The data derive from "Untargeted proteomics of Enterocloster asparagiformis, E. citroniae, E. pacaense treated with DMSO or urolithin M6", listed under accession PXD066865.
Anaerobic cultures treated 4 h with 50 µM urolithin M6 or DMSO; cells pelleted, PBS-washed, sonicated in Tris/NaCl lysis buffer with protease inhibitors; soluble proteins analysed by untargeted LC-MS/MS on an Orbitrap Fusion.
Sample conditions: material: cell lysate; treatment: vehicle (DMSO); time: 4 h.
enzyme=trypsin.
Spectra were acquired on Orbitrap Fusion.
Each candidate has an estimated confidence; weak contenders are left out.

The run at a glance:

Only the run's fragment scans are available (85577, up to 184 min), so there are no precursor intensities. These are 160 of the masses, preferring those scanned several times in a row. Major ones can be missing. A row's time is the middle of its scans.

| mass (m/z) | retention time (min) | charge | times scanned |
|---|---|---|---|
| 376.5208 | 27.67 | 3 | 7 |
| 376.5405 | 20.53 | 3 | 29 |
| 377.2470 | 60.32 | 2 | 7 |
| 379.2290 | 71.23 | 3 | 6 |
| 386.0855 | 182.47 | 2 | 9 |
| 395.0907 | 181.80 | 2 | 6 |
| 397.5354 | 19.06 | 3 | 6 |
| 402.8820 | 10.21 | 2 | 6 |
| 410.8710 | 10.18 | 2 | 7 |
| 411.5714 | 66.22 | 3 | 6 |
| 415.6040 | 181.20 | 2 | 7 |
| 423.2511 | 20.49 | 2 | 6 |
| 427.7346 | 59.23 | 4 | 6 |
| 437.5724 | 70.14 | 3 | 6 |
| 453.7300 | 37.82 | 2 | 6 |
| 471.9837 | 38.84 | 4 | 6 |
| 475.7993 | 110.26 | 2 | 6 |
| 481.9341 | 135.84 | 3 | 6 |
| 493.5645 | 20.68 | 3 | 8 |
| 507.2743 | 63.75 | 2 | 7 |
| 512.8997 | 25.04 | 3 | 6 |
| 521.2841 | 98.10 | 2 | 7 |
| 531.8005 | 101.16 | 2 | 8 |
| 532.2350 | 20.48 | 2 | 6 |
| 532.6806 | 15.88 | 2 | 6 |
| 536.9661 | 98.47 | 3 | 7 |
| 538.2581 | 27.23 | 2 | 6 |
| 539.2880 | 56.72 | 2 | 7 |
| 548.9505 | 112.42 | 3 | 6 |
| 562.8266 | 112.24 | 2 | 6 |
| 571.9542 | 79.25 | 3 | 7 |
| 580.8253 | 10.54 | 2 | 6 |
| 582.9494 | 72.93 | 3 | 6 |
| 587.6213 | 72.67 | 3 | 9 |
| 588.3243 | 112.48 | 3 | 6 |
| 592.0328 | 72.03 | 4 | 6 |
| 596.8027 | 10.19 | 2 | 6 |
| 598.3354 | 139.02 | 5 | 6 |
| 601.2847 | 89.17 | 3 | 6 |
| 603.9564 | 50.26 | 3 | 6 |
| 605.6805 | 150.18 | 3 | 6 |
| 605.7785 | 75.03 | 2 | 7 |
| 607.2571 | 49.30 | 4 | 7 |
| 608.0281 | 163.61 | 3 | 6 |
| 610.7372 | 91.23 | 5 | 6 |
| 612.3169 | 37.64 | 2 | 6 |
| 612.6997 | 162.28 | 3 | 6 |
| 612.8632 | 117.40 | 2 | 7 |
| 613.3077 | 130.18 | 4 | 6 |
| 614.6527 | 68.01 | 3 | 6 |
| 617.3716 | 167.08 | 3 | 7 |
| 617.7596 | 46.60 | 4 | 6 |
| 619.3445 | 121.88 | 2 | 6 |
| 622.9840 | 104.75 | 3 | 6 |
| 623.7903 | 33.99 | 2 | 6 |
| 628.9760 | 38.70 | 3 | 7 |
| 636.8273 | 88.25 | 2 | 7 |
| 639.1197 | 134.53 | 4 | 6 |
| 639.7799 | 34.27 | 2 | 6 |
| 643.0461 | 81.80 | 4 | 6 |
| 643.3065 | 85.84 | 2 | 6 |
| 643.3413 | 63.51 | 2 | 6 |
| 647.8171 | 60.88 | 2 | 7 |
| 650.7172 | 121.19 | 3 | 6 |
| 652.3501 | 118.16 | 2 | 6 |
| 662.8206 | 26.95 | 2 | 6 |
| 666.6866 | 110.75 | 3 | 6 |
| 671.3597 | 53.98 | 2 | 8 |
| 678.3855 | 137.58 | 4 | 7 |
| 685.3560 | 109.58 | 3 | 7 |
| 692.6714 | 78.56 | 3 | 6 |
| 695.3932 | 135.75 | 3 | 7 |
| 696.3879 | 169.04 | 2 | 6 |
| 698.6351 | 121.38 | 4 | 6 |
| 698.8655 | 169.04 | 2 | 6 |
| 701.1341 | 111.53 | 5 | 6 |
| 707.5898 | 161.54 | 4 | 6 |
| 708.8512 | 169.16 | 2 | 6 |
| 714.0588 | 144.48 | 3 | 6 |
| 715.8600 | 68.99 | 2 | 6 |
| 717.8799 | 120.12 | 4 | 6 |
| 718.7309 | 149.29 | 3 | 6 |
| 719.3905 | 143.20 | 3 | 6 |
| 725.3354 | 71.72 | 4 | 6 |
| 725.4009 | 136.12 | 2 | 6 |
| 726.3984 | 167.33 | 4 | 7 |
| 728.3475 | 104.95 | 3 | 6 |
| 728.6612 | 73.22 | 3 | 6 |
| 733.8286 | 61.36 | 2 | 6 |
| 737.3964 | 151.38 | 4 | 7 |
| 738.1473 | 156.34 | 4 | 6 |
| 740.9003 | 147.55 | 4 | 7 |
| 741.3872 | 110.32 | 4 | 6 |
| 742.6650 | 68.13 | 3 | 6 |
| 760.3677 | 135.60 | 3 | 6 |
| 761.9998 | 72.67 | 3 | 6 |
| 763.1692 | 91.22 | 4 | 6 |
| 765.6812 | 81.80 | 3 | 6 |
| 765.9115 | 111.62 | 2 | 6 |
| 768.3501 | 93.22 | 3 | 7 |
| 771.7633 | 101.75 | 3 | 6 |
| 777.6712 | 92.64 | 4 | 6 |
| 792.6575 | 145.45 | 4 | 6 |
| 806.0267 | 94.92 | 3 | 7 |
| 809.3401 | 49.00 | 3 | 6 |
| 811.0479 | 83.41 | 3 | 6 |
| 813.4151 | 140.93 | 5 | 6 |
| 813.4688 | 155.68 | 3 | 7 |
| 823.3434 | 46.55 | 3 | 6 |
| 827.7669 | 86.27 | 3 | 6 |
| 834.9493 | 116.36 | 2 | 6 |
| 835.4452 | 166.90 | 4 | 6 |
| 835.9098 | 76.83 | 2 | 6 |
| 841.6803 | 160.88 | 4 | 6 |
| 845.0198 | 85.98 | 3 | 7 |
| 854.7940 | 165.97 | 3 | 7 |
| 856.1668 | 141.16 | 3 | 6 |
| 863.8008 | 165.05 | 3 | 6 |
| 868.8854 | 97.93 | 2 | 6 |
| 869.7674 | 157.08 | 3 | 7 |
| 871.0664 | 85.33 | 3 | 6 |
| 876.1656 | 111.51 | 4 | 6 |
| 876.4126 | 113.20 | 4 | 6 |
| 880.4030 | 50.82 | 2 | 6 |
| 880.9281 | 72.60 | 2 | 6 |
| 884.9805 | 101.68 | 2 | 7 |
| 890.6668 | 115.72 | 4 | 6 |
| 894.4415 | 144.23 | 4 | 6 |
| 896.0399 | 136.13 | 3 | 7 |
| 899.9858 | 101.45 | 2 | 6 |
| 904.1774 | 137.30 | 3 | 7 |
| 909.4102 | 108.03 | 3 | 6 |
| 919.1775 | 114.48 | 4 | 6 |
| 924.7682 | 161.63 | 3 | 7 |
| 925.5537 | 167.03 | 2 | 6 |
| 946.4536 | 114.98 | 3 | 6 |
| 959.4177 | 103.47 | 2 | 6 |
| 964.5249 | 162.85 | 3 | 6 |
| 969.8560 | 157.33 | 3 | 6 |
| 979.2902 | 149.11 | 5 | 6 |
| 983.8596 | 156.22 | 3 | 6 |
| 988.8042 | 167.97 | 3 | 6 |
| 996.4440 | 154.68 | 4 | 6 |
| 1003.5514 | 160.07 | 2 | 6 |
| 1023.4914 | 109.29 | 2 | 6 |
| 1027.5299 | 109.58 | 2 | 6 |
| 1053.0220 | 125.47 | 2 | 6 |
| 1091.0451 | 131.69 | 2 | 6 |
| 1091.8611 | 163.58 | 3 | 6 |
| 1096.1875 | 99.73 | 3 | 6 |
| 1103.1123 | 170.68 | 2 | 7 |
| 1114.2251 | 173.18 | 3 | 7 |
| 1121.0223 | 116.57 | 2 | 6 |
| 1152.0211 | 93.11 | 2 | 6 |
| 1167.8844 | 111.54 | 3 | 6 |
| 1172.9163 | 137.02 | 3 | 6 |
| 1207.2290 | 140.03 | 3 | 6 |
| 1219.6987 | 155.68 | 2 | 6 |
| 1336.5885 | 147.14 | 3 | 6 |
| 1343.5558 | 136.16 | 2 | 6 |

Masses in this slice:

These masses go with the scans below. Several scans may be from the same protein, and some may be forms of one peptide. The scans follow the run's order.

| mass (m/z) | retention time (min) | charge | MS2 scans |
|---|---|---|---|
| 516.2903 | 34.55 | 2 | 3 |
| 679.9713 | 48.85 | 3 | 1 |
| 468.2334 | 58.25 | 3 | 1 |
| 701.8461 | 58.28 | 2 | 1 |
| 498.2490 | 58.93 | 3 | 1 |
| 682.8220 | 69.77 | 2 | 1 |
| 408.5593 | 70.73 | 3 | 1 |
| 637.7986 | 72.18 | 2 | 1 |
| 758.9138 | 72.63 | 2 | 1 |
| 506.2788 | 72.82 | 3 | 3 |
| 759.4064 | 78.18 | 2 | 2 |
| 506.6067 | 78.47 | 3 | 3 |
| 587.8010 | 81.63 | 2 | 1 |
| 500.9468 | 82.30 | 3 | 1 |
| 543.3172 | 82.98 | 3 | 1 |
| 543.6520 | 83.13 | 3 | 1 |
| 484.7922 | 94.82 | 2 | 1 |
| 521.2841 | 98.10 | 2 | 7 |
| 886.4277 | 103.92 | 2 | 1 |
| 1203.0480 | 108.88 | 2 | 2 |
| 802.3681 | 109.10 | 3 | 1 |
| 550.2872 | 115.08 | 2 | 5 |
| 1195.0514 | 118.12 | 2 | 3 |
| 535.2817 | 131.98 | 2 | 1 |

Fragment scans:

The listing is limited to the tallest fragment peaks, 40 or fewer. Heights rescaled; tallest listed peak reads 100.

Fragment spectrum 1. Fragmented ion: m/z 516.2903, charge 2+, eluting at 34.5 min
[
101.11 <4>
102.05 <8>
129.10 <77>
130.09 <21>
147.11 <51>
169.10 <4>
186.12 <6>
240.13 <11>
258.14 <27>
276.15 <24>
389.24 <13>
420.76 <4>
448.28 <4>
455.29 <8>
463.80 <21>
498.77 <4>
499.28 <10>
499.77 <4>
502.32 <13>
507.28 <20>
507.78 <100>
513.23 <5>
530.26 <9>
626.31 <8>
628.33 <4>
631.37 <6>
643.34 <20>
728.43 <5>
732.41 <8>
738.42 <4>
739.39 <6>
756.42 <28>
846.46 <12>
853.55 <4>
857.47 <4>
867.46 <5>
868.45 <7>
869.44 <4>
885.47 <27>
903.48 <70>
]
Interpreted peaks:
m/z 507.78: precursor-17^2
m/z 129.10: y1-18
m/z 903.48: y8
m/z 147.11: y1
m/z 756.42: b7
m/z 885.47: b8
m/z 258.14: y2-18
m/z 276.15: y2
m/z 130.09: y1-17
m/z 643.34: b6
m/z 507.28: precursor-18^2
m/z 389.24: y3
m/z 502.32: y4
m/z 846.46: y7
m/z 530.26: b5
m/z 732.41: y6
m/z 626.31: b6-17
m/z 102.05: imm. E
m/z 868.45: b8-17
m/z 739.39: b7-17
m/z 631.37: y5
m/z 186.12: b2
m/z 513.23: b5-17
m/z 728.43: a7
m/z 867.46: b8-18
m/z 169.10: b2-17
m/z 738.42: b7-18
m/z 101.11: a1
m/z 857.47: a8
ID: KGNTELLEK
Confidence: 99%
Protein: Basic amino acid ABC transporter substrate-binding protein (WMQ36_02350, A0ABV1D088, Enterocloster hominis)

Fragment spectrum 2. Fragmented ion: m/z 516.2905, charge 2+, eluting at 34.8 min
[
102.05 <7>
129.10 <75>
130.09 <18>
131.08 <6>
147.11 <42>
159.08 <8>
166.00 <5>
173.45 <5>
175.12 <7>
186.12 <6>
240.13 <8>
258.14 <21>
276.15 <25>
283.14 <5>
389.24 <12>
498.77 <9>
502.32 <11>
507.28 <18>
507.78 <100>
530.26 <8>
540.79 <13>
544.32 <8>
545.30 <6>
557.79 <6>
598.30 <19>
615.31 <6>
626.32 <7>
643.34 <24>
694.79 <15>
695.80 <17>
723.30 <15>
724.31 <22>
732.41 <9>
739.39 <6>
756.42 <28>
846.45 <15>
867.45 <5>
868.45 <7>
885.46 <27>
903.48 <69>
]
Same precursor as scan 1 and at about the same time. Recurring here: that scan's b8, y1, y2, y3, y4, y6, y7 and y8.
Interpreted peaks:
m/z 507.78: precursor-17^2
m/z 129.10: y1-18
m/z 903.48: y8
m/z 147.11: y1
m/z 756.42: b7
m/z 885.46: b8
m/z 276.15: y2
m/z 643.34: b6
m/z 258.14: y2-18
m/z 507.28: precursor-18^2
m/z 130.09: y1-17
m/z 846.45: y7
m/z 389.24: y3
m/z 502.32: y4
m/z 732.41: y6
m/z 530.26: b5
m/z 102.05: imm. E
m/z 626.32: b6-17
m/z 868.45: b8-17
m/z 186.12: b2
m/z 739.39: b7-17
m/z 283.14: b3-17
m/z 867.45: b8-18
ID: KGNTELLEK
Confidence: 99%
Protein: Basic amino acid ABC transporter substrate-binding protein (WMQ36_02350, A0ABV1D088, Enterocloster hominis)

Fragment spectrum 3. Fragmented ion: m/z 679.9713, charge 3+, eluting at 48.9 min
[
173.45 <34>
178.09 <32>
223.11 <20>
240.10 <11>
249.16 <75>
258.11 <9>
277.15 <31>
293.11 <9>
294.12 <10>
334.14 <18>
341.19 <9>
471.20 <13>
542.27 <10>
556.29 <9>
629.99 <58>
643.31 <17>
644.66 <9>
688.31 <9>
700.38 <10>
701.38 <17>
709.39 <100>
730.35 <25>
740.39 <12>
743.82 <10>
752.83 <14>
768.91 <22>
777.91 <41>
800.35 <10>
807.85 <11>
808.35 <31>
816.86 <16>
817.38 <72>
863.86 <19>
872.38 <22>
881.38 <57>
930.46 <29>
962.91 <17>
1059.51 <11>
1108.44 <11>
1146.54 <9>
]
Interpreted peaks:
m/z 249.16: a2
m/z 817.38: y8
m/z 881.38: y16^2
m/z 808.35: y15-17^2
m/z 277.15: b2
m/z 930.46: y9
m/z 730.35: y7
m/z 872.38: y16-18^2
m/z 643.31: y6
m/z 962.91: y17^2
m/z 816.86: y15^2
m/z 752.83: y14^2
m/z 1059.51: y10
m/z 1108.44: b9
m/z 807.85: y15-18^2
m/z 240.10: int(EQ-18)
m/z 800.35: y8-17
m/z 743.82: y14-18^2
m/z 542.27: y5
m/z 1146.54: y11
m/z 258.11: int(EQ)
m/z 688.31: y13^2
m/z 293.11: int(YE)
m/z 341.19: y3
ID: LYEQENDSELSSTSNHGK
Confidence: 99%
Protein: Transcriptional regulator with XRE-family HTH domain (ABID13_001838, A0ABV2FVZ3, Enterocloster citroniae)

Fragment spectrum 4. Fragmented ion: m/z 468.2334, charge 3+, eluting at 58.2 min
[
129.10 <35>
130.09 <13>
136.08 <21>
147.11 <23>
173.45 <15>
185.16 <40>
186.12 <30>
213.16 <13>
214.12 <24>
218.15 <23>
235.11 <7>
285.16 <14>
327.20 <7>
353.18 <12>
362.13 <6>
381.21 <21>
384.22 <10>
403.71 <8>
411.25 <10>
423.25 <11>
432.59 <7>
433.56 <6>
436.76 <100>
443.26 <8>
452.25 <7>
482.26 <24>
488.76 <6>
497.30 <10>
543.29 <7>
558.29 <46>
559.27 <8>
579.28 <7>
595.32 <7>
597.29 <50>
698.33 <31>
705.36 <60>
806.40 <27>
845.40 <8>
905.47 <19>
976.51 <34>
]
Interpreted peaks:
m/z 705.36: b6
m/z 597.29: y5
m/z 558.29: b5
m/z 129.10: y1-18
m/z 698.33: y6
m/z 806.40: b7
m/z 482.26: y4
m/z 147.11: y1
m/z 218.15: y2
m/z 136.08: imm. Y
m/z 381.21: y3
m/z 130.09: y1-17
m/z 353.18: b6^2
m/z 443.26: b4
m/z 403.71: b7^2
m/z 845.40: y7
m/z 235.11: int(YA)
m/z 579.28: y5-18
ID: KQSVDFTDTYAK
Confidence: 99%
Protein: Basic amino acid ABC transporter substrate-binding protein (WMQ36_02350, A0ABV1D088, Enterocloster hominis)

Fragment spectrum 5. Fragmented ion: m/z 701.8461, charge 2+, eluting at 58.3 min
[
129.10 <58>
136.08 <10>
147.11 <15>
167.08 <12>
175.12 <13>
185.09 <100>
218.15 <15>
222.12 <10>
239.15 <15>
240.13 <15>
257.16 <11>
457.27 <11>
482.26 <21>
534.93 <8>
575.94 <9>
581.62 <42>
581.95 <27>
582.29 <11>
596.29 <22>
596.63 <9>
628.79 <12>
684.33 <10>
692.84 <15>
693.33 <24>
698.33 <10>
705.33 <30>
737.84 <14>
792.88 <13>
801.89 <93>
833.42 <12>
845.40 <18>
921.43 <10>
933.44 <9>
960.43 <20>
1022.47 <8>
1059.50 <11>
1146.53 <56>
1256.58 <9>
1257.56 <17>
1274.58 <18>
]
The same neutral mass as scan 4, in a different charge state and at about the same time. The peaks in common include scan 4's y1, y2, y4, y6 and y7.
Interpreted peaks:
m/z 129.10: y1-18
m/z 1146.53: y10
m/z 693.33: precursor-17^2
m/z 482.26: y4
m/z 960.43: y8
m/z 1274.58: y11
m/z 845.40: y7
m/z 1257.56: y11-17
m/z 240.13: b2-17
m/z 147.11: y1
m/z 218.15: y2
m/z 692.84: precursor-18^2
m/z 239.15: b2-18
m/z 628.79: b11^2
m/z 257.16: b2
m/z 1059.50: y9
m/z 921.43: b8
m/z 698.33: y6
m/z 136.08: imm. Y
m/z 1256.58: b11
m/z 1022.47: b9
ID: KQSVDFTDTYAK
Confidence: 99%
Protein: Basic amino acid ABC transporter substrate-binding protein (WMQ36_02350, A0ABV1D088, Enterocloster hominis)

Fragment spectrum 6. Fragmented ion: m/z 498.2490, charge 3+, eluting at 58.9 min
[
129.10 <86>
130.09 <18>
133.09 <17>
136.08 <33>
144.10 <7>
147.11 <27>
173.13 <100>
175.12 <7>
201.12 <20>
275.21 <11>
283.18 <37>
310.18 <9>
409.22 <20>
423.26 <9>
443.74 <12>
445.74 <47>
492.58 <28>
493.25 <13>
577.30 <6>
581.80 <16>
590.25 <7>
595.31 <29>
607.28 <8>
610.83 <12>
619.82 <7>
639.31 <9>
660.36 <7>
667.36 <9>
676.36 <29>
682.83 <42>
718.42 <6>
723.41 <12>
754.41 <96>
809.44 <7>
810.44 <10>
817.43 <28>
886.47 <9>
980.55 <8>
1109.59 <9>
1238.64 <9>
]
Interpreted peaks:
m/z 129.10: y1-18
m/z 682.83: y11^2
m/z 136.08: imm. Y
m/z 595.31: y5
m/z 492.58: precursor-17^3
m/z 147.11: y1
m/z 130.09: y1-17
m/z 581.80: y9^2
m/z 443.74: y7^2
m/z 723.41: y6
m/z 886.47: y7
m/z 639.31: y10^2
m/z 423.26: y3
m/z 310.18: y2
m/z 607.28: b5
m/z 590.25: b5-17
m/z 577.30: y5-18
ID: KSDFEYKGDLYK
Confidence: 99%
Protein: Endosialidase (CLOSTASPAR_03182, C0D1P3, [Clostridium] asparagiforme)

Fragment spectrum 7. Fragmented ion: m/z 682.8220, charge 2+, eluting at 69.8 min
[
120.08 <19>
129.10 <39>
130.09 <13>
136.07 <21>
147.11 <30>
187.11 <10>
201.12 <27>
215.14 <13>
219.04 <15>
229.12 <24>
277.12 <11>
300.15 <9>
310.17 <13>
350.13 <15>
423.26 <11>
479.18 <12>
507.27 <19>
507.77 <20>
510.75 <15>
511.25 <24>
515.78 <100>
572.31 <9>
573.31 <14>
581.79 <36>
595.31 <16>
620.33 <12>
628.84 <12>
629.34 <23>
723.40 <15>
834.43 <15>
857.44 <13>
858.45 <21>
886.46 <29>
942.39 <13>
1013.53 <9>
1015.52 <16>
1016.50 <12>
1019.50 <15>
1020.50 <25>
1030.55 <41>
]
Against scan 6, the neutral mass is about 128.10 Da lighter. The peaks in common include that scan's y1, y2, y3, y5, y6, y7 and y9^2. Shifted by that mass: scan 6's b5 to 479.18 (b4 here).
Interpreted peaks:
m/z 129.10: y1-18
m/z 581.79: y9^2
m/z 147.11: y1
m/z 886.46: y7
m/z 136.07: imm. Y
m/z 120.08: imm. F
m/z 1015.52: y8
m/z 595.31: y5
m/z 723.40: y6
m/z 350.13: b3
m/z 310.17: y2
m/z 130.09: y1-17
m/z 942.39: b8
m/z 479.18: b4
m/z 423.26: y3
ID: SDFEYKGDLYK
Confidence: 99%
Protein: Endosialidase (CLOSTASPAR_03182, C0D1P3, [Clostridium] asparagiforme)

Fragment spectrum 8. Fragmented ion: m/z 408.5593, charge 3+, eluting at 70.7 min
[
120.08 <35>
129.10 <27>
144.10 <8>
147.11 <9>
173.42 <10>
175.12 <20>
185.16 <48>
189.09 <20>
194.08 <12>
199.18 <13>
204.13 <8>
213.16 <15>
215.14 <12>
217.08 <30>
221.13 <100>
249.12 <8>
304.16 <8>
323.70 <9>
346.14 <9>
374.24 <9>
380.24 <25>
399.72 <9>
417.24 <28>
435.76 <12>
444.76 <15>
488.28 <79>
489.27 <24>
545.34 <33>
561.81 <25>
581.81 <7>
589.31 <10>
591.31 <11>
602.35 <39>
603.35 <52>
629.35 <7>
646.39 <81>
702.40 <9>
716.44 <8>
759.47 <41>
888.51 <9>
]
Interpreted peaks:
m/z 221.13: a2
m/z 646.39: y5
m/z 488.28: y8^2
m/z 759.47: y6
m/z 120.08: imm. F
m/z 545.34: y4
m/z 217.08: int(SE)
m/z 417.24: y3
m/z 380.24: y6^2
m/z 561.81: y9^2
m/z 189.09: int(SE-28)
m/z 175.12: y1
m/z 444.76: y7^2
m/z 435.76: y7-18^2
m/z 215.14: int(IT)
m/z 323.70: y5^2
m/z 888.51: y7
m/z 304.16: y2
m/z 249.12: b2
ID: TFSEITKLER
Confidence: 99%
Protein: Endosialidase (CLOSTASPAR_03182, C0D1P3, [Clostridium] asparagiforme)

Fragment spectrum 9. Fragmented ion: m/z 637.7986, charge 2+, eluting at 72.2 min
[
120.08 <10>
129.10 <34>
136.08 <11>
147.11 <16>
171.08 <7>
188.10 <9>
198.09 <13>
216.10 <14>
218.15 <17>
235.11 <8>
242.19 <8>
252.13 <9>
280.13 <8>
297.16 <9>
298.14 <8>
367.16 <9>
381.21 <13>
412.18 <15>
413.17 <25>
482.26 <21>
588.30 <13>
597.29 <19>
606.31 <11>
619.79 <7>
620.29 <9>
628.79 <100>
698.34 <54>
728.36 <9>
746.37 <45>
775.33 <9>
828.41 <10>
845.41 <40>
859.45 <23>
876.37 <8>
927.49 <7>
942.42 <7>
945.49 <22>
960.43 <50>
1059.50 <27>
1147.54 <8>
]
Relative to scan 5, the neutral mass is about 128.10 Da lighter. The peaks in common include that scan's y1, y2, y4, y6, y7, y8 and y9.
Interpreted peaks:
m/z 628.79: precursor-18^2
m/z 698.34: y6
m/z 960.43: y8
m/z 845.41: y7
m/z 129.10: y1-18
m/z 1059.50: y9
m/z 413.17: b4-17
m/z 482.26: y4
m/z 597.29: y5
m/z 218.15: y2
m/z 147.11: y1
m/z 412.18: b4-18
m/z 216.10: b2
m/z 198.09: b2-18
m/z 381.21: y3
m/z 136.08: imm. Y
m/z 120.08: imm. F
m/z 188.10: a2
m/z 297.16: b3-18
m/z 775.33: b7-18
m/z 876.37: b8-18
m/z 235.11: int(YA)
m/z 298.14: b3-17
m/z 942.42: y8-18
ID: QSVDFTDTYAK
Confidence: 99%
Protein: Basic amino acid ABC transporter substrate-binding protein (WMQ36_02350, A0ABV1D088, Enterocloster hominis)

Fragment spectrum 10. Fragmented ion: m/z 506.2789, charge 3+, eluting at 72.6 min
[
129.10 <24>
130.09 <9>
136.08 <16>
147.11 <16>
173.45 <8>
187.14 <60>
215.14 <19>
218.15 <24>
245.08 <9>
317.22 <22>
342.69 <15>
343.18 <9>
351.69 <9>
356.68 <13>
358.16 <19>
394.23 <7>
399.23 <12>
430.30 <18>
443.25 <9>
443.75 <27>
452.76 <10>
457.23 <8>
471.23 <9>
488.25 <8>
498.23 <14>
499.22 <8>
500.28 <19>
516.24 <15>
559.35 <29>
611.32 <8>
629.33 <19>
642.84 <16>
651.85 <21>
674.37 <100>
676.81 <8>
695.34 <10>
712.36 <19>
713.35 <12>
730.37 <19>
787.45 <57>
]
Interpreted peaks:
m/z 674.37: y6
m/z 187.14: a2
m/z 787.45: y7
m/z 559.35: y5
m/z 129.10: y1-18
m/z 218.15: y2
m/z 317.22: y3
m/z 651.85: y12^2
m/z 730.37: b7
m/z 358.16: int(LDE)
m/z 500.28: precursor-18^3
m/z 712.36: b7-18
m/z 629.33: b6
m/z 215.14: b2
m/z 430.30: y4
m/z 642.84: y12-18^2
m/z 147.11: y1
m/z 356.68: b7-18^2
m/z 713.35: b7-17
m/z 245.08: int(DE)
m/z 130.09: y1-17
m/z 471.23: b9-17^2
m/z 457.23: int(DEIV)
m/z 611.32: b6-18
m/z 394.23: y7^2
ID: TLKDNGTLDEIVAK
Confidence: 99%
Protein: Basic amino acid ABC transporter substrate-binding protein (WMQ36_02350, A0ABV1D088, Enterocloster hominis)

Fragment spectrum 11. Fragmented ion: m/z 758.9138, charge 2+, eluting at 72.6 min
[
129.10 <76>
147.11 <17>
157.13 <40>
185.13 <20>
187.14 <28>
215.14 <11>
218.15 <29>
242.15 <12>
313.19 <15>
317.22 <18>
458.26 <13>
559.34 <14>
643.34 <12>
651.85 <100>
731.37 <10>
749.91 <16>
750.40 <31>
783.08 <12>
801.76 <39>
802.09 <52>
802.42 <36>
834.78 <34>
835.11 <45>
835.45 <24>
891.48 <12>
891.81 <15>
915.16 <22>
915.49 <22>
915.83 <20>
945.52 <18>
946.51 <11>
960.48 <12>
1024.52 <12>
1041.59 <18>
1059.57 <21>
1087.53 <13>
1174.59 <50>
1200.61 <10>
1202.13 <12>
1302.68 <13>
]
Same neutral mass as scan 10, at another charge and at about the same time. The peaks in common include scan 10's b2, y1, y2, y3, y5 and y12^2.
Interpreted peaks:
m/z 651.85: y12^2
m/z 129.10: y1-18
m/z 1174.59: y11
m/z 750.40: precursor-17^2
m/z 218.15: y2
m/z 187.14: a2
m/z 1059.57: y10
m/z 945.52: y9
m/z 317.22: y3
m/z 147.11: y1
m/z 749.91: precursor-18^2
m/z 559.34: y5
m/z 458.26: b4
m/z 1302.68: y12
m/z 1087.53: b10
m/z 643.34: y12-17^2
m/z 215.14: b2
m/z 1200.61: b11
ID: TLKDNGTLDEIVAK
Confidence: 99%
Protein: Basic amino acid ABC transporter substrate-binding protein (WMQ36_02350, A0ABV1D088, Enterocloster hominis)

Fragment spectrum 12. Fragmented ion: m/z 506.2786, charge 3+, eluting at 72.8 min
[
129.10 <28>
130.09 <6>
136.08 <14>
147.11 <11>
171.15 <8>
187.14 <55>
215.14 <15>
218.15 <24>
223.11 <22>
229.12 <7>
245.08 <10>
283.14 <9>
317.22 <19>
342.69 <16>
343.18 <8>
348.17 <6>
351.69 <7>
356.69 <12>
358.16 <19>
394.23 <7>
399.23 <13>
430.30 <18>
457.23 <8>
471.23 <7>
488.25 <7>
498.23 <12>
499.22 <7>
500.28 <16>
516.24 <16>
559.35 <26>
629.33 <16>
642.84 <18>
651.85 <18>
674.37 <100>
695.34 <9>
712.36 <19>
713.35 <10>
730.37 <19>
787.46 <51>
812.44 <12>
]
Same precursor as scan 10 and at about the same time. The peaks in common include that scan's y2, y3, y4, y5, y6, y7, y7^2 and y12^2.
Interpreted peaks:
m/z 674.37: y6
m/z 187.14: a2
m/z 787.46: y7
m/z 129.10: y1-18
m/z 559.35: y5
m/z 218.15: y2
m/z 317.22: y3
m/z 730.37: b7
m/z 358.16: int(LDE)
m/z 712.36: b7-18
m/z 430.30: y4
m/z 651.85: y12^2
m/z 642.84: y12-18^2
m/z 500.28: precursor-18^3
m/z 629.33: b6
m/z 215.14: b2
m/z 356.69: b7-18^2
m/z 147.11: y1
m/z 245.08: int(DE)
m/z 457.23: int(DEIV)
m/z 471.23: b9-17^2
m/z 394.23: y7^2
m/z 229.12: int(LD)
m/z 130.09: y1-17
ID: TLKDNGTLDEIVAK
Confidence: 99%
Protein: Basic amino acid ABC transporter substrate-binding protein (WMQ36_02350, A0ABV1D088, Enterocloster hominis)

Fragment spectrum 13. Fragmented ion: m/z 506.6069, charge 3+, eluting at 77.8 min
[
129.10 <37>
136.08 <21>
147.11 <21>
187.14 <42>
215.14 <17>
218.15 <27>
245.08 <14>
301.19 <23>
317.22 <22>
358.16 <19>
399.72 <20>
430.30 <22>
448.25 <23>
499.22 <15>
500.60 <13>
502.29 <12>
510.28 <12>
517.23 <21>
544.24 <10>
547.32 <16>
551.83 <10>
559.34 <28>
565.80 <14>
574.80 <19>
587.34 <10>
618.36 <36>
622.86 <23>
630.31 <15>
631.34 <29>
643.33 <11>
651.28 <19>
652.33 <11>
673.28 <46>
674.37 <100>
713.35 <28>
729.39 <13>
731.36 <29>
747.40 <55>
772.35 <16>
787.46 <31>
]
Against scan 10, this peptide measures about 0.98 Da heavier. Recurring here: scan 10's b2, y1, y2, y3, y4, y5, y6 and y7. Moved by the same mass, divided by the ion's charge: that scan's b6 to 630.31, b7 to 731.36, y12^2 to 652.33.
Interpreted peaks:
m/z 674.37: y6
m/z 187.14: a2
m/z 129.10: y1-18
m/z 787.46: y7
m/z 731.36: b7
m/z 559.34: y5
m/z 713.35: b7-18
m/z 218.15: y2
m/z 430.30: y4
m/z 317.22: y3
m/z 147.11: y1
m/z 358.16: int(LDE)
m/z 215.14: b2
m/z 630.31: b6
m/z 245.08: int(DE)
m/z 500.60: precursor-18^3
m/z 643.33: y12-18^2
m/z 652.33: y12^2
ID: TLKDN(deam)GTLDEIVAK
Confidence: 95%
Protein: Basic amino acid ABC transporter substrate-binding protein (WMQ36_02350, A0ABV1D088, Enterocloster hominis)

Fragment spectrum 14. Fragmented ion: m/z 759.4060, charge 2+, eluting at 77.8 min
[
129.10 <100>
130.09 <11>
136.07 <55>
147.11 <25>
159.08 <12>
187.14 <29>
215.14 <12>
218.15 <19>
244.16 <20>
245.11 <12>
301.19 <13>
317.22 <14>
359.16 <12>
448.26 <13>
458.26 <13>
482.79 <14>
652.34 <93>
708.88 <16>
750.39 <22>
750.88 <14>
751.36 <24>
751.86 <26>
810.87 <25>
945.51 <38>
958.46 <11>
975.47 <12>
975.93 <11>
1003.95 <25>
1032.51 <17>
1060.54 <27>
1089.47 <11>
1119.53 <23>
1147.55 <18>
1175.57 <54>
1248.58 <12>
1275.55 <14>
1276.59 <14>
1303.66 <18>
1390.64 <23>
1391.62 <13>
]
The same neutral mass as scan 13, in a different charge state and at about the same time. Shared peaks include scan 13's b2, y1, y2, y3 and y12^2.
Interpreted peaks:
m/z 129.10: y1-18
m/z 652.34: y12^2
m/z 1175.57: y11
m/z 945.51: y9
m/z 187.14: a2
m/z 1060.54: y10
m/z 147.11: y1
m/z 750.39: precursor-18^2
m/z 218.15: y2
m/z 1303.66: y12
m/z 708.88: y13^2
m/z 750.88: precursor-17^2
m/z 317.22: y3
m/z 458.26: b4
m/z 359.16: int(KDN(deam))
m/z 159.08: int(GT)
m/z 215.14: b2
m/z 130.09: y1-17
ID: TLKDN(deam)GTLDEIVAK
Confidence: 98%
Protein: Basic amino acid ABC transporter substrate-binding protein (WMQ36_02350, A0ABV1D088, Enterocloster hominis)

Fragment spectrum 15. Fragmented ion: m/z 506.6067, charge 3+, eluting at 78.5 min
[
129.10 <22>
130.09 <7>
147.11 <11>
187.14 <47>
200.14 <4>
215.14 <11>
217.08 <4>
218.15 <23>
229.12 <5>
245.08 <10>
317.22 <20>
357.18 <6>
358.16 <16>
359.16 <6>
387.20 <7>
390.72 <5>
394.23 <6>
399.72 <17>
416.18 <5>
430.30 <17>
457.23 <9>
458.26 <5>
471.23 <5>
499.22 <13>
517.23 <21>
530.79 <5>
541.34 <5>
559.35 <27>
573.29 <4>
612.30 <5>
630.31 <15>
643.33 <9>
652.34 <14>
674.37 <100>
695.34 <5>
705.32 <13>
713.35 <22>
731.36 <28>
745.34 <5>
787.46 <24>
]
The same precursor as scan 13. Recurring here: that scan's y1, y2, y3, y4, y5, y6, y7 and y12^2.
Interpreted peaks:
m/z 674.37: y6
m/z 187.14: a2
m/z 731.36: b7
m/z 559.35: y5
m/z 787.46: y7
m/z 218.15: y2
m/z 713.35: b7-18
m/z 129.10: y1-18
m/z 317.22: y3
m/z 430.30: y4
m/z 358.16: int(LDE)
m/z 630.31: b6
m/z 652.34: y12^2
m/z 147.11: y1
m/z 215.14: b2
m/z 245.08: int(DE)
m/z 457.23: int(DEIV)
m/z 643.33: y12-18^2
m/z 130.09: y1-17
m/z 359.16: int(KDN(deam))
m/z 357.18: b7-18^2
m/z 394.23: y7^2
m/z 471.23: b9-18^2
m/z 458.26: b4
m/z 541.34: y5-18
m/z 416.18: int(KDN(deam)G)
m/z 229.12: int(LD)
m/z 612.30: b6-18
m/z 573.29: b5
m/z 200.14: y2-18
m/z 217.08: int(DE-28)
ID: TLKDN(deam)GTLDEIVAK
Confidence: 99%
Protein: Basic amino acid ABC transporter substrate-binding protein (WMQ36_02350, A0ABV1D088, Enterocloster hominis)

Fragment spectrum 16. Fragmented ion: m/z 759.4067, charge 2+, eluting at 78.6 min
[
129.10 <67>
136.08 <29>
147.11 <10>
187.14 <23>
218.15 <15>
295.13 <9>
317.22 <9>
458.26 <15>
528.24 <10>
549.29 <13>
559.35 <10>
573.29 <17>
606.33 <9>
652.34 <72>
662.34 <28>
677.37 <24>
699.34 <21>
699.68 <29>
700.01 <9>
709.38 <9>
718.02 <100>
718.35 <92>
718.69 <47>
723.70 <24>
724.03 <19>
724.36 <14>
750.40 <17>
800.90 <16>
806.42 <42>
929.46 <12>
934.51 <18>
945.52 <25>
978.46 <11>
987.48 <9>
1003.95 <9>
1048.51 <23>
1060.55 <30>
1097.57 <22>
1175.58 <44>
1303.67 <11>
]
The same neutral mass as scan 13, in a different charge state. Recurring here: that scan's y1, y2, y3, y5 and y12^2.
Interpreted peaks:
m/z 652.34: y12^2
m/z 129.10: y1-18
m/z 1175.58: y11
m/z 1060.55: y10
m/z 945.52: y9
m/z 187.14: a2
m/z 573.29: b5
m/z 750.40: precursor-18^2
m/z 218.15: y2
m/z 458.26: b4
m/z 1303.67: y12
m/z 147.11: y1
m/z 559.35: y5
m/z 317.22: y3
ID: TLKDN(deam)GTLDEIVAK
Confidence: 99%
Protein: Basic amino acid ABC transporter substrate-binding protein (WMQ36_02350, A0ABV1D088, Enterocloster hominis)

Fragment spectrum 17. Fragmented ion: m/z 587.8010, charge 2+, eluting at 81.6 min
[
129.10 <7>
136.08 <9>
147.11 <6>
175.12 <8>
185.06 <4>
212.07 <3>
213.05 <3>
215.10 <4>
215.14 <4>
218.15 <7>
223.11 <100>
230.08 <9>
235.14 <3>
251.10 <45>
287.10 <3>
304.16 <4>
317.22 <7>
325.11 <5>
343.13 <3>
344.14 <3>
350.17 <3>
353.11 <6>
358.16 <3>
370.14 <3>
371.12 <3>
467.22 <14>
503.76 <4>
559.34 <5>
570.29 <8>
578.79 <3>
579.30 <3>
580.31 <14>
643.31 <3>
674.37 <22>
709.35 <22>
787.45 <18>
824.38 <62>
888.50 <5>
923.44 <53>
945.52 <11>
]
Relative to scan 11, this peptide measures about 342.23 Da lighter. Shared peaks include scan 11's y1, y2, y3, y5 and y9.
Interpreted peaks:
m/z 674.37: y6
m/z 787.45: y7
m/z 945.52: y9
m/z 230.08: b2
m/z 218.15: y2
m/z 317.22: y3
m/z 129.10: y1-18
m/z 147.11: y1
m/z 559.34: y5
m/z 888.50: y8
m/z 579.30: precursor-18^2+i
m/z 578.79: precursor-18^2
m/z 213.05: b2-17
m/z 212.07: b2-18
m/z 370.14: b4-18
m/z 371.12: b4-17
m/z 358.16: int(LDE)
m/z 287.10: b3
ID: DNGTLDEIVAK
Confidence: 99%
Protein: Basic amino acid ABC transporter substrate-binding protein (WMQ36_02350, A0ABV1D088, Enterocloster hominis)
Likely also present: SYVDEIYER, charge 2, m/z 587.27; its peaks: y1 175.12, b2 251.10, y2 304.16, b3 350.17, y3 467.22, y4 580.31, y5 709.35, y6 824.38, y7 923.44

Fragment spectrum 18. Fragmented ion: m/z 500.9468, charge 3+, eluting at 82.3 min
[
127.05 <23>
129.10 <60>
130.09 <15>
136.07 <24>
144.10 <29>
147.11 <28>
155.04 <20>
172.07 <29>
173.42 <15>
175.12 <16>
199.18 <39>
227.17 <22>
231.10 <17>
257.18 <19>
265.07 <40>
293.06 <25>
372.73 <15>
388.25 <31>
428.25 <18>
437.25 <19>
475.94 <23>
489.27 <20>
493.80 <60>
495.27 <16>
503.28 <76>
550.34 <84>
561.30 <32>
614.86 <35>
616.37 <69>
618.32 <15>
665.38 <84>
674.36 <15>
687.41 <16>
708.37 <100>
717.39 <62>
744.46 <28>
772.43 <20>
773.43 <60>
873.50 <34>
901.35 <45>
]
Interpreted peaks:
m/z 665.38: y12^2
m/z 550.34: y10^2
m/z 503.28: y5
m/z 616.37: y6
m/z 493.80: y9^2
m/z 129.10: y1-18
m/z 199.18: int(LL-28)
m/z 614.86: y11^2
m/z 873.50: y8
m/z 388.25: y4
m/z 172.07: b2
m/z 744.46: y7
m/z 147.11: y1
m/z 227.17: int(LL)
m/z 155.04: b2-17
m/z 437.25: y8^2
m/z 428.25: y8-18^2
m/z 231.10: int(TE)
m/z 495.27: precursor-17^3
m/z 130.09: y1-17
m/z 372.73: y7^2
ID: GNTELLEKIN(deam)GALK
Confidence: 99%
Protein: Basic amino acid ABC transporter substrate-binding protein (WMQ36_02350, A0ABV1D088, Enterocloster hominis)

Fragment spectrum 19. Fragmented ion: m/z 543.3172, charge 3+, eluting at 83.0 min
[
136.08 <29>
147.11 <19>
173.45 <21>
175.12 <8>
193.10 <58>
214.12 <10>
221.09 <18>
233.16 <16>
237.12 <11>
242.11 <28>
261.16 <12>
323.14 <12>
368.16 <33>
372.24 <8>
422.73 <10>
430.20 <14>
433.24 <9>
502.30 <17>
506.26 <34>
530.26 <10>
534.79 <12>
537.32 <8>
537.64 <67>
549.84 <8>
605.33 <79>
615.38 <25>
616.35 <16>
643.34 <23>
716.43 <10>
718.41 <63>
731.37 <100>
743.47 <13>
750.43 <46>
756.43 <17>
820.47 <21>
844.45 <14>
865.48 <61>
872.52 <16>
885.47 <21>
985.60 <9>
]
Against scan 2, the neutral mass is about 596.36 Da heavier. Shared peaks include scan 2's b5, b6, b7, b8 and y1. Shifted by that mass: scan 2's y2 to 872.52 (y8 here), y3 to 985.60 (y9 here).
Interpreted peaks:
m/z 537.64: precursor-17^3
m/z 750.43: y14^2
m/z 615.38: y6
m/z 643.34: b6
m/z 885.47: b8
m/z 147.11: y1
m/z 502.30: y5
m/z 756.43: b7
m/z 872.52: y8
m/z 743.47: y7
m/z 530.26: b5
m/z 985.60: y9
m/z 537.32: precursor-18^3
m/z 372.24: y7^2
m/z 549.84: y10^2
ID: KGNTELLEKINGALK
Confidence: 99%
Protein: Basic amino acid ABC transporter substrate-binding protein (WMQ36_02350, A0ABV1D088, Enterocloster hominis)

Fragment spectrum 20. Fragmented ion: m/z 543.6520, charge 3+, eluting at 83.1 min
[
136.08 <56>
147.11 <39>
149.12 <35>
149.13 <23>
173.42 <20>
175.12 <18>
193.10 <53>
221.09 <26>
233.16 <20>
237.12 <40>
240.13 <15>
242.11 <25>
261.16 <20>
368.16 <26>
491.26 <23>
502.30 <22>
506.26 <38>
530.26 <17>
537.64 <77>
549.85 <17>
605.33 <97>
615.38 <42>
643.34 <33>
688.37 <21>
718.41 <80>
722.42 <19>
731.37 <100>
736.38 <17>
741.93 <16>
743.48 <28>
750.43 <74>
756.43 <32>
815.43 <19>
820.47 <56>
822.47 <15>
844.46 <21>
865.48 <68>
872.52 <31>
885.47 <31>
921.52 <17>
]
Interpreted peaks:
m/z 537.64: precursor-17^3
m/z 750.43: y14^2
m/z 615.38: y6
m/z 147.11: y1
m/z 643.34: b6
m/z 756.43: b7
m/z 872.52: y8
m/z 885.47: b8
m/z 743.48: y7
m/z 502.30: y5
m/z 549.85: y10^2
m/z 530.26: b5
ID: KGNTELLEKINGALK isolated at M+1
Confidence: 99%
Protein: Basic amino acid ABC transporter substrate-binding protein (WMQ36_02350, A0ABV1D088, Enterocloster hominis)

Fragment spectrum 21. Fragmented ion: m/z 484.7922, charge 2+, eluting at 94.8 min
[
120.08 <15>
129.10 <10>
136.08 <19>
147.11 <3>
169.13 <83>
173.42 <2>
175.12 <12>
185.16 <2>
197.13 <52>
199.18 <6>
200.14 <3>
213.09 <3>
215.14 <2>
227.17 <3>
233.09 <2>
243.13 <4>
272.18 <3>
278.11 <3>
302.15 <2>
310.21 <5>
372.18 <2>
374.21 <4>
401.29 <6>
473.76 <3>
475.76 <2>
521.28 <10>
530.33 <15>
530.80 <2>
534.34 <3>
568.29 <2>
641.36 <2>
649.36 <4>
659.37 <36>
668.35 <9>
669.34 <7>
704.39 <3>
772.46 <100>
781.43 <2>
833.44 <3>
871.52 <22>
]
Interpreted peaks:
m/z 772.46: y6
m/z 169.13: a2
m/z 197.13: b2
m/z 659.37: y5
m/z 871.52: y7
m/z 530.33: y4
m/z 175.12: y1
m/z 199.18: int(LI-28)
m/z 401.29: y3
m/z 310.21: b3
m/z 243.13: int(IE)
m/z 227.17: int(LI)
m/z 641.36: y5-18
m/z 215.14: int(IE-28)
m/z 568.29: b5
m/z 372.18: int(IEE)
ID: PVIEELIR
Confidence: 99%
Protein: Endosialidase (CLOSTASPAR_03182, C0D1P3, [Clostridium] asparagiforme)
Likely also present: GSAQNPDIFFQAR, charge 3, m/z 484.24; its peaks: y3 374.21, y4 521.28, y5 668.35, y6 781.43

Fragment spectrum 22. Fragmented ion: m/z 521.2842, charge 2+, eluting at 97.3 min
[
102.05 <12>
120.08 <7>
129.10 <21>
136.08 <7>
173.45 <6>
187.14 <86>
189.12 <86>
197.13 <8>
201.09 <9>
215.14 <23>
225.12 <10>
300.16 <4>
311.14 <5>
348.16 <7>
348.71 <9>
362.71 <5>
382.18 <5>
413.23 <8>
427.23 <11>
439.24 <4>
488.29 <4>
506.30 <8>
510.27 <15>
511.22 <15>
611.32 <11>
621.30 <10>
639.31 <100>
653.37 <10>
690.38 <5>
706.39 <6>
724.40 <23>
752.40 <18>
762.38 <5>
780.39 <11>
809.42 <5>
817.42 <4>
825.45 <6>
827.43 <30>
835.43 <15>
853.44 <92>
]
Interpreted peaks:
m/z 853.44: b7
m/z 189.12: y2
m/z 187.14: a2
m/z 827.43: y7
m/z 724.40: b6
m/z 215.14: b2
m/z 510.27: int(KYFA)
m/z 835.43: b7-18
m/z 511.22: int(YFAE)
m/z 102.05: imm. E
m/z 427.23: b7^2
m/z 653.37: b5
m/z 201.09: int(AE)
m/z 506.30: b4
m/z 197.13: b2-18
m/z 348.16: int(FAE)
m/z 120.08: imm. F
m/z 136.08: imm. Y
m/z 706.39: b6-18
m/z 825.45: a7
m/z 382.18: int(YFA)
m/z 311.14: int(YF)
m/z 809.42: y7-18
m/z 362.71: b6^2
m/z 439.24: int(KYF)
m/z 300.16: y3-18
m/z 488.29: b4-18
ID: TIKYFAELG
Confidence: 99%
Protein: Glyceraldehyde-3-phosphate dehydrogenase (gap, A0ABV1D812, Enterocloster hominis)

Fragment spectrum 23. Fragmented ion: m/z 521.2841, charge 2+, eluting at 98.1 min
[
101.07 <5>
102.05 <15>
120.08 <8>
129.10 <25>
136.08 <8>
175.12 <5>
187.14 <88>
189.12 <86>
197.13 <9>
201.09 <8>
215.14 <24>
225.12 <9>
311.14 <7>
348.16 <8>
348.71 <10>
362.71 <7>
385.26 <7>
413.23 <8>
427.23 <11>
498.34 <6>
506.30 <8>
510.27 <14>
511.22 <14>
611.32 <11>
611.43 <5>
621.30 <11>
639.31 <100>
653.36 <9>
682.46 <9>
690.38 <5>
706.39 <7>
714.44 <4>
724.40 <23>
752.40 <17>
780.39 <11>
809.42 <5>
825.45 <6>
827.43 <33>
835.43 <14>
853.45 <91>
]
The same precursor as scan 22. Recurring here: that scan's b4, b5, b6, b6^2, b7, b7^2, y2 and y7.
Interpreted peaks:
m/z 853.45: b7
m/z 187.14: a2
m/z 189.12: y2
m/z 827.43: y7
m/z 215.14: b2
m/z 724.40: b6
m/z 102.05: imm. E
m/z 835.43: b7-18
m/z 510.27: int(KYFA)
m/z 511.22: int(YFAE)
m/z 427.23: b7^2
m/z 197.13: b2-18
m/z 653.36: b5
m/z 201.09: int(AE)
m/z 120.08: imm. F
m/z 506.30: b4
m/z 136.08: imm. Y
m/z 348.16: int(FAE)
m/z 362.71: b6^2
m/z 706.39: b6-18
m/z 311.14: int(YF)
m/z 825.45: a7
m/z 809.42: y7-18
ID: TIKYFAELG
Confidence: 99%
Protein: Glyceraldehyde-3-phosphate dehydrogenase (gap, A0ABV1D812, Enterocloster hominis)

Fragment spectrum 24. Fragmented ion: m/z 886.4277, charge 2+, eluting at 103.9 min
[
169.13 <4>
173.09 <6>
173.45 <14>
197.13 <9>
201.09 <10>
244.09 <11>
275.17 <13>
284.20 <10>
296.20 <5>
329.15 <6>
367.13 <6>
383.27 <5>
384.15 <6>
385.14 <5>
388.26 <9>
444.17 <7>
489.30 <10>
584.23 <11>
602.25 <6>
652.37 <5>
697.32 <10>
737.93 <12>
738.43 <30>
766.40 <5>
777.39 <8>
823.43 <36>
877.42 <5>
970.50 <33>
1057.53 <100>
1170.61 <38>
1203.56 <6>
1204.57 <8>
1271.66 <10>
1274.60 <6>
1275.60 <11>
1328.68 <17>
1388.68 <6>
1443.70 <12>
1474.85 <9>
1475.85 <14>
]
Interpreted peaks:
m/z 1057.53: y10
m/z 1170.61: y11
m/z 823.43: y8
m/z 970.50: y9
m/z 1328.68: y13
m/z 275.17: y3
m/z 1443.70: y14
m/z 584.23: b6-18
m/z 244.09: int(QD)
m/z 201.09: b2
m/z 1271.66: y12
m/z 697.32: b7-18
m/z 489.30: y5
m/z 388.26: y4
m/z 777.39: y15-18^2
m/z 444.17: b4
m/z 173.09: a2
m/z 602.25: b6
m/z 329.15: b3
m/z 877.42: precursor-18^2
m/z 652.37: y6
m/z 766.40: y7
ID: AEQDGTISFGNYTLGAK
Confidence: 99%
Protein: Endosialidase (CLOSTASPAR_03182, C0D1P3, [Clostridium] asparagiforme)

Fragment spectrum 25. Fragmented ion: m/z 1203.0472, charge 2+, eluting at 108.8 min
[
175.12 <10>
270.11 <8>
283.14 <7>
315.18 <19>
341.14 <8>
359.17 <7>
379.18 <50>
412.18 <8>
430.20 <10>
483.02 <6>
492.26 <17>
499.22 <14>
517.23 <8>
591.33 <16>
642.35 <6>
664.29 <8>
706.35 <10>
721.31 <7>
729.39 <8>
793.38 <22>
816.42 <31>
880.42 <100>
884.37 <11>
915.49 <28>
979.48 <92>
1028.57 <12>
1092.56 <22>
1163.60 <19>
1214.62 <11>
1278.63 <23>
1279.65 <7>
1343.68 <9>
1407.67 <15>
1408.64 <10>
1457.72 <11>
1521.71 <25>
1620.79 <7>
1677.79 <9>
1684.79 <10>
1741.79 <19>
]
Interpreted peaks:
m/z 880.42: y8
m/z 979.48: y9
m/z 379.18: y3
m/z 816.42: y8-64
m/z 915.49: y9-64
m/z 1521.71: y14
m/z 1278.63: y12
m/z 1092.56: y10
m/z 793.38: y7
m/z 1741.79: y16
m/z 315.18: y3-64
m/z 1163.60: y11
m/z 492.26: y4
m/z 591.33: y5
m/z 1407.67: y13
m/z 499.22: b6-18
m/z 1028.57: y10-64
m/z 884.37: b9
m/z 1457.72: y14-64
m/z 175.12: y1
m/z 706.35: y6
m/z 1684.79: y15
m/z 1677.79: y16-64
m/z 1343.68: y13-64
m/z 517.23: b6
m/z 412.18: b5-18
m/z 664.29: b7
m/z 1620.79: y15-64
m/z 721.31: b8
m/z 283.14: b4-18
m/z 642.35: y6-64
ID: AAASESFGYNEDAIVSSDVIGM(ox)R
Confidence: 99%
Protein: Glyceraldehyde-3-phosphate dehydrogenase (gap, A0ABV1D812, Enterocloster hominis)

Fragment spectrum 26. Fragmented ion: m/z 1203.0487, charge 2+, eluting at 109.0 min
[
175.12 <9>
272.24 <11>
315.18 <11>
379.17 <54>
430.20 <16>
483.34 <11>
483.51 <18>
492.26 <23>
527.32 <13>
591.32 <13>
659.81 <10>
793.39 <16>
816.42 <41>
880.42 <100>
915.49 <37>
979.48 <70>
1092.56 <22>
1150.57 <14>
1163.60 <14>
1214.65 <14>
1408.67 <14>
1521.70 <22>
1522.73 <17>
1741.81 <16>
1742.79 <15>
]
The same precursor as scan 25 and at about the same time. The peaks in common include that scan's y5, y7, y8, y9, y10, y11, y14 and y16.
Interpreted peaks:
m/z 880.42: y8
m/z 979.48: y9
m/z 379.17: y3
m/z 816.42: y8-64
m/z 915.49: y9-64
m/z 492.26: y4
m/z 1521.70: y14
m/z 1092.56: y10
m/z 430.20: b5
m/z 1741.81: y16
m/z 793.39: y7
m/z 1163.60: y11
m/z 591.32: y5
m/z 315.18: y3-64
m/z 175.12: y1
ID: AAASESFGYNEDAIVSSDVIGM(ox)R
Confidence: 99%
Protein: Glyceraldehyde-3-phosphate dehydrogenase (gap, A0ABV1D812, Enterocloster hominis)

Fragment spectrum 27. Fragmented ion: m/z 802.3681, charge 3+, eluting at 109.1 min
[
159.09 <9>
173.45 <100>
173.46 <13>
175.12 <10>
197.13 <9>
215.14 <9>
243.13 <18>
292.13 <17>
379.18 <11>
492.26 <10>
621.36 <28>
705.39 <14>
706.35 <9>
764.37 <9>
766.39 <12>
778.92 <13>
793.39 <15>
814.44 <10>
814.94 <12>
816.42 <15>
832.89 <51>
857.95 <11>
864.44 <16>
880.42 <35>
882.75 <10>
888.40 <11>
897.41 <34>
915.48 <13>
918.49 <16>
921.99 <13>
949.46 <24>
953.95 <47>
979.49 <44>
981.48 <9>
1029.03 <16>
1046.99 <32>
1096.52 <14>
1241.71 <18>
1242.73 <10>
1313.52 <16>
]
Same neutral mass as scan 26, in a different charge state and at about the same time. Shared peaks include scan 26's y1, y3, y4, y7, y8 and y9.
Interpreted peaks:
m/z 979.49: y9
m/z 880.42: y8
m/z 1313.52: b13
m/z 793.39: y7
m/z 816.42: y8-64
m/z 379.18: y3
m/z 175.12: y1
m/z 492.26: y4
m/z 706.35: y6
ID: AAASESFGYNEDAIVSSDVIGM(ox)R
Confidence: 90%
Protein: Glyceraldehyde-3-phosphate dehydrogenase (gap, A0ABV1D812, Enterocloster hominis)

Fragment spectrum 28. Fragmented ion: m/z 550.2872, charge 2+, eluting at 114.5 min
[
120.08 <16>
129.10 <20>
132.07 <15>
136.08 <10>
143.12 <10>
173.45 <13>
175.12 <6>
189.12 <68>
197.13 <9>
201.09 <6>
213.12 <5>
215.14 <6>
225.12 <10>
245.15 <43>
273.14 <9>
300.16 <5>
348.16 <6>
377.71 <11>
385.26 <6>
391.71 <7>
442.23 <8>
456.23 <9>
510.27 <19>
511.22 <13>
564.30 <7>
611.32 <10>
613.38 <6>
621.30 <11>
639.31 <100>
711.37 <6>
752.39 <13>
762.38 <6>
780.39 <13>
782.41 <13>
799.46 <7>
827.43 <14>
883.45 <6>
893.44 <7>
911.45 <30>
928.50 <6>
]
Against scan 22, the neutral mass is about 58.01 Da heavier. The peaks in common include that scan's b2 and y2. Shifted by that mass, divided by the ion's charge: scan 22's b4 to 564.30, b5 to 711.37, b6 to 782.41, b6^2 to 391.71, b7 to 911.45.
Interpreted peaks:
m/z 189.12: y2
m/z 911.45: b7
m/z 120.08: imm. F
m/z 511.22: int(YFAE)
m/z 782.41: b6
m/z 136.08: imm. Y
m/z 456.23: b7^2
m/z 197.13: b2-18
m/z 893.44: b7-18
m/z 391.71: b6^2
m/z 564.30: b4
m/z 883.45: a7
m/z 215.14: b2
m/z 711.37: b5
m/z 348.16: int(FAE)
m/z 300.16: y3-18
ID: TIK(cm)YFAELG
Confidence: 50%
Protein: Glyceraldehyde-3-phosphate dehydrogenase (gap, A0ABV1D812, Enterocloster hominis), if the peptide is right

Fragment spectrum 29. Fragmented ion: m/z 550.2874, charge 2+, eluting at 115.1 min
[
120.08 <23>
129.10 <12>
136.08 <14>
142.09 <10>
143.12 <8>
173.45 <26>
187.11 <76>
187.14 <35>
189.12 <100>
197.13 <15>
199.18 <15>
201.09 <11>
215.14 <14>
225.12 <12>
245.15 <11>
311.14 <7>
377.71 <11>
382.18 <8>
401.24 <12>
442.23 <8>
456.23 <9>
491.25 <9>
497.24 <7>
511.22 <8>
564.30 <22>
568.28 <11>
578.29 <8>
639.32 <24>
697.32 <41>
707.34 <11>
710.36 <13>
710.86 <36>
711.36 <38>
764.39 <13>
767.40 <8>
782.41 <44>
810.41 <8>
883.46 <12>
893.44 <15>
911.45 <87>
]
Compared with scan 22, this peptide measures about 58.01 Da heavier. Recurring here: that scan's b2 and y2. Shifted by that mass, divided by the ion's charge: scan 22's b4 to 564.30, b5 to 711.36, b6 to 782.41, b7 to 911.45, b7^2 to 456.23.
Interpreted peaks:
m/z 189.12: y2
m/z 911.45: b7
m/z 782.41: b6
m/z 711.36: b5
m/z 187.14: a2
m/z 120.08: imm. F
m/z 564.30: b4
m/z 197.13: b2-18
m/z 893.44: b7-18
m/z 215.14: b2
m/z 136.08: imm. Y
m/z 764.39: b6-18
m/z 401.24: b3
m/z 883.46: a7
m/z 201.09: int(AE)
m/z 568.28: int(K(cm)YFA)
m/z 456.23: b7^2
m/z 491.25: y8-17^2
m/z 382.18: int(YFA)
m/z 511.22: int(YFAE)
m/z 497.24: int(K(cm)YF)
m/z 311.14: int(YF)
ID: TIK(cm)YFAELG
Confidence: 75%
Protein: Glyceraldehyde-3-phosphate dehydrogenase (gap, A0ABV1D812, Enterocloster hominis), if the peptide is right

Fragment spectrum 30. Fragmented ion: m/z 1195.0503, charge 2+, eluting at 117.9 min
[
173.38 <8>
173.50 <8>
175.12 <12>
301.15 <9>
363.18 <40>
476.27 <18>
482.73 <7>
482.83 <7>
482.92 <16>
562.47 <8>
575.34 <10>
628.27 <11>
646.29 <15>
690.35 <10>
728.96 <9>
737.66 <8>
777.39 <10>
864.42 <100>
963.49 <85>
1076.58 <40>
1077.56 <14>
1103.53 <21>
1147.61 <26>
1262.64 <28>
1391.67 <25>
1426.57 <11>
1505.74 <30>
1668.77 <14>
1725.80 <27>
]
Compared with scan 25, this peptide measures about 15.99 Da lighter. Recurring here: scan 25's y1. Shifted by that mass: scan 25's y3 to 363.18, y4 to 476.27, y5 to 575.34, y6 to 690.35, y7 to 777.39.
Interpreted peaks:
m/z 864.42: y8
m/z 963.49: y9
m/z 1076.58: y10
m/z 363.18: y3
m/z 1505.74: y14
m/z 1262.64: y12
m/z 1725.80: y16
m/z 1147.61: y11
m/z 1391.67: y13
m/z 476.27: y4
m/z 646.29: b7-18
m/z 1668.77: y15
m/z 175.12: y1
m/z 575.34: y5
m/z 777.39: y7
m/z 690.35: y6
m/z 301.15: b4
ID: AAASESFGYNEDAIVSSDVIGMR
Confidence: 99%
Protein: Glyceraldehyde-3-phosphate dehydrogenase (gap, A0ABV1D812, Enterocloster hominis)

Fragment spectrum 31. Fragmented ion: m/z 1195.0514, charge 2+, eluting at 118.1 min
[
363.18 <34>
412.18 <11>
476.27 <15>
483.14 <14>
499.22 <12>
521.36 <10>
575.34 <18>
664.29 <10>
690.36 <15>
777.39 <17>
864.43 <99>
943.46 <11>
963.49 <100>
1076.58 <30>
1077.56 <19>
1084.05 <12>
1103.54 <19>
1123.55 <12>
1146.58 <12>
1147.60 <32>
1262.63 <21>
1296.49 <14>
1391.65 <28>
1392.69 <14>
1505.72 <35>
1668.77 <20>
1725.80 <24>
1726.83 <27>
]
Same precursor as scan 30 and at about the same time. Recurring here: scan 30's y8, y9, y10, y11, y12, y14, y15 and y16.
Interpreted peaks:
m/z 963.49: y9
m/z 864.43: y8
m/z 1505.72: y14
m/z 363.18: y3
m/z 1147.60: y11
m/z 1076.58: y10
m/z 1725.80: y16
m/z 1262.63: y12
m/z 1668.77: y15
m/z 575.34: y5
m/z 777.39: y7
m/z 476.27: y4
m/z 690.36: y6
m/z 1296.49: b13-17
m/z 499.22: b6-18
m/z 412.18: b5-18
m/z 664.29: b7
ID: AAASESFGYNEDAIVSSDVIGMR
Confidence: 99%
Protein: Glyceraldehyde-3-phosphate dehydrogenase (gap, A0ABV1D812, Enterocloster hominis)

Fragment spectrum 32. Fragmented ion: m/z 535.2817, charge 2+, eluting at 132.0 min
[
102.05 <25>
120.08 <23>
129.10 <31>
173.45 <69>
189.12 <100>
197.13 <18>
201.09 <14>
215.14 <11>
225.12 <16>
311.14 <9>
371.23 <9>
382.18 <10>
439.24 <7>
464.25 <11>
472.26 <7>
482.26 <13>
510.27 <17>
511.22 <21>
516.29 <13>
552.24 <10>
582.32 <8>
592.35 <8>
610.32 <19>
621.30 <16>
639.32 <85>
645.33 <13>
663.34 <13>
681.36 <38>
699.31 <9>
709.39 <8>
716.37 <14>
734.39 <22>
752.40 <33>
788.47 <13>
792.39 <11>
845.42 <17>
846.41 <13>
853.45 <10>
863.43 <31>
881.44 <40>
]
Against scan 22, the neutral mass is about 27.99 Da heavier. The peaks in common include scan 22's y2. Moved by the same mass: scan 22's b5 to 681.36, b6 to 752.40, b7 to 881.44.
Interpreted peaks:
m/z 189.12: y2
m/z 881.44: b7
m/z 681.36: b5
m/z 752.40: b6
m/z 863.43: b7-18
m/z 102.05: a1
m/z 120.08: imm. F
m/z 734.39: b6-18
m/z 511.22: int(YFAE)
m/z 510.27: int(KYFA)
m/z 225.12: b2-18
m/z 201.09: int(AE)
m/z 516.29: b4-18
m/z 215.14: a2
m/z 853.45: a7
m/z 382.18: int(YFA)
m/z 371.23: b3
m/z 311.14: int(YF)
m/z 439.24: int(KYF)
ID: (fo)-TIKYFAELG
Confidence: 90%
Protein: Glyceraldehyde-3-phosphate dehydrogenase (gap, A0ABV1D812, Enterocloster hominis)

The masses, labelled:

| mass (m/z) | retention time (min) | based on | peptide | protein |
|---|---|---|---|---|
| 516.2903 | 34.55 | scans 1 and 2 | KGNTELLEK | Basic amino acid ABC transporter substrate-binding protein (A0ABV1D088) |
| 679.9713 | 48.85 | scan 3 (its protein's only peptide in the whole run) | LYEQENDSELSSTSNHGK | Transcriptional regulator with XRE-family HTH domain (A0ABV2FVZ3) (rests on one peptide) |
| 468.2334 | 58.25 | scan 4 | KQSVDFTDTYAK | Basic amino acid ABC transporter substrate-binding protein (A0ABV1D088) |
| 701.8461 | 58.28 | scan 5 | KQSVDFTDTYAK | Basic amino acid ABC transporter substrate-binding protein (A0ABV1D088) |
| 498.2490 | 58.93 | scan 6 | KSDFEYKGDLYK | Endosialidase (C0D1P3) |
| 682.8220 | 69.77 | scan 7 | SDFEYKGDLYK | Endosialidase (C0D1P3) |
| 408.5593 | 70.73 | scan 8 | TFSEITKLER | Endosialidase (C0D1P3) |
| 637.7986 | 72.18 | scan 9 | QSVDFTDTYAK | Basic amino acid ABC transporter substrate-binding protein (A0ABV1D088) |
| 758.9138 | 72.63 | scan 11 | TLKDNGTLDEIVAK | Basic amino acid ABC transporter substrate-binding protein (A0ABV1D088) |
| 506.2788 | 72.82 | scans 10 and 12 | TLKDNGTLDEIVAK | Basic amino acid ABC transporter substrate-binding protein (A0ABV1D088) |
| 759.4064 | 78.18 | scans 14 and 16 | TLKDN(deam)GTLDEIVAK | Basic amino acid ABC transporter substrate-binding protein (A0ABV1D088) |
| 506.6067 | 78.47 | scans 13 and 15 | TLKDN(deam)GTLDEIVAK | Basic amino acid ABC transporter substrate-binding protein (A0ABV1D088) |
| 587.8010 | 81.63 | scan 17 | DNGTLDEIVAK | Basic amino acid ABC transporter substrate-binding protein (A0ABV1D088) |
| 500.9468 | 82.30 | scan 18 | GNTELLEKIN(deam)GALK | Basic amino acid ABC transporter substrate-binding protein (A0ABV1D088) |
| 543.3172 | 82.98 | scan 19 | KGNTELLEKINGALK | Basic amino acid ABC transporter substrate-binding protein (A0ABV1D088) |
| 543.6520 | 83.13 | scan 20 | KGNTELLEKINGALK isolated at M+1 | Basic amino acid ABC transporter substrate-binding protein (A0ABV1D088) |
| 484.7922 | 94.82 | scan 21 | PVIEELIR | Endosialidase (C0D1P3) |
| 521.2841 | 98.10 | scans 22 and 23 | TIKYFAELG | gap |
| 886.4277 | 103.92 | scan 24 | AEQDGTISFGNYTLGAK | Endosialidase (C0D1P3) |
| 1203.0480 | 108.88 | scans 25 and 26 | AAASESFGYNEDAIVSSDVIGM(ox)R | gap |
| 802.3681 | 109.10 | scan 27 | AAASESFGYNEDAIVSSDVIGM(ox)R | gap |
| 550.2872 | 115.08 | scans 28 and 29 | TIK(cm)YFAELG (uncertain) | gap, if the peptide is right |
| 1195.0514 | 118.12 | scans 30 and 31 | AAASESFGYNEDAIVSSDVIGMR | gap |
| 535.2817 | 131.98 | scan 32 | (fo)-TIKYFAELG | gap |

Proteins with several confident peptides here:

- Scans 1, 2, 4, 5, 9, 10, 11, 12, 13, 14, 15, 16, 17, 18, 19 and 20: 7 peptides of Basic amino acid ABC transporter substrate-binding protein (WMQ36_02350, A0ABV1D088, Enterocloster hominis). These scans cover residues 136-147 and 249-277 of its 282 residues.
- Scans 6, 7, 8, 21 and 24: 5 peptides of Endosialidase (CLOSTASPAR_03182, C0D1P3, [Clostridium] asparagiforme). These scans cover residues 2-26, 29-40 and 43-52 of its 116 residues.
- Scans 22, 23, 25, 26, 27, 30, 31 and 32: 2 peptides of Glyceraldehyde-3-phosphate dehydrogenase (gap, A0ABV1D812, Enterocloster hominis). These scans cover residues 272-294 and 335-343 of its 343 residues. Scans 28 and 29 may belong here too.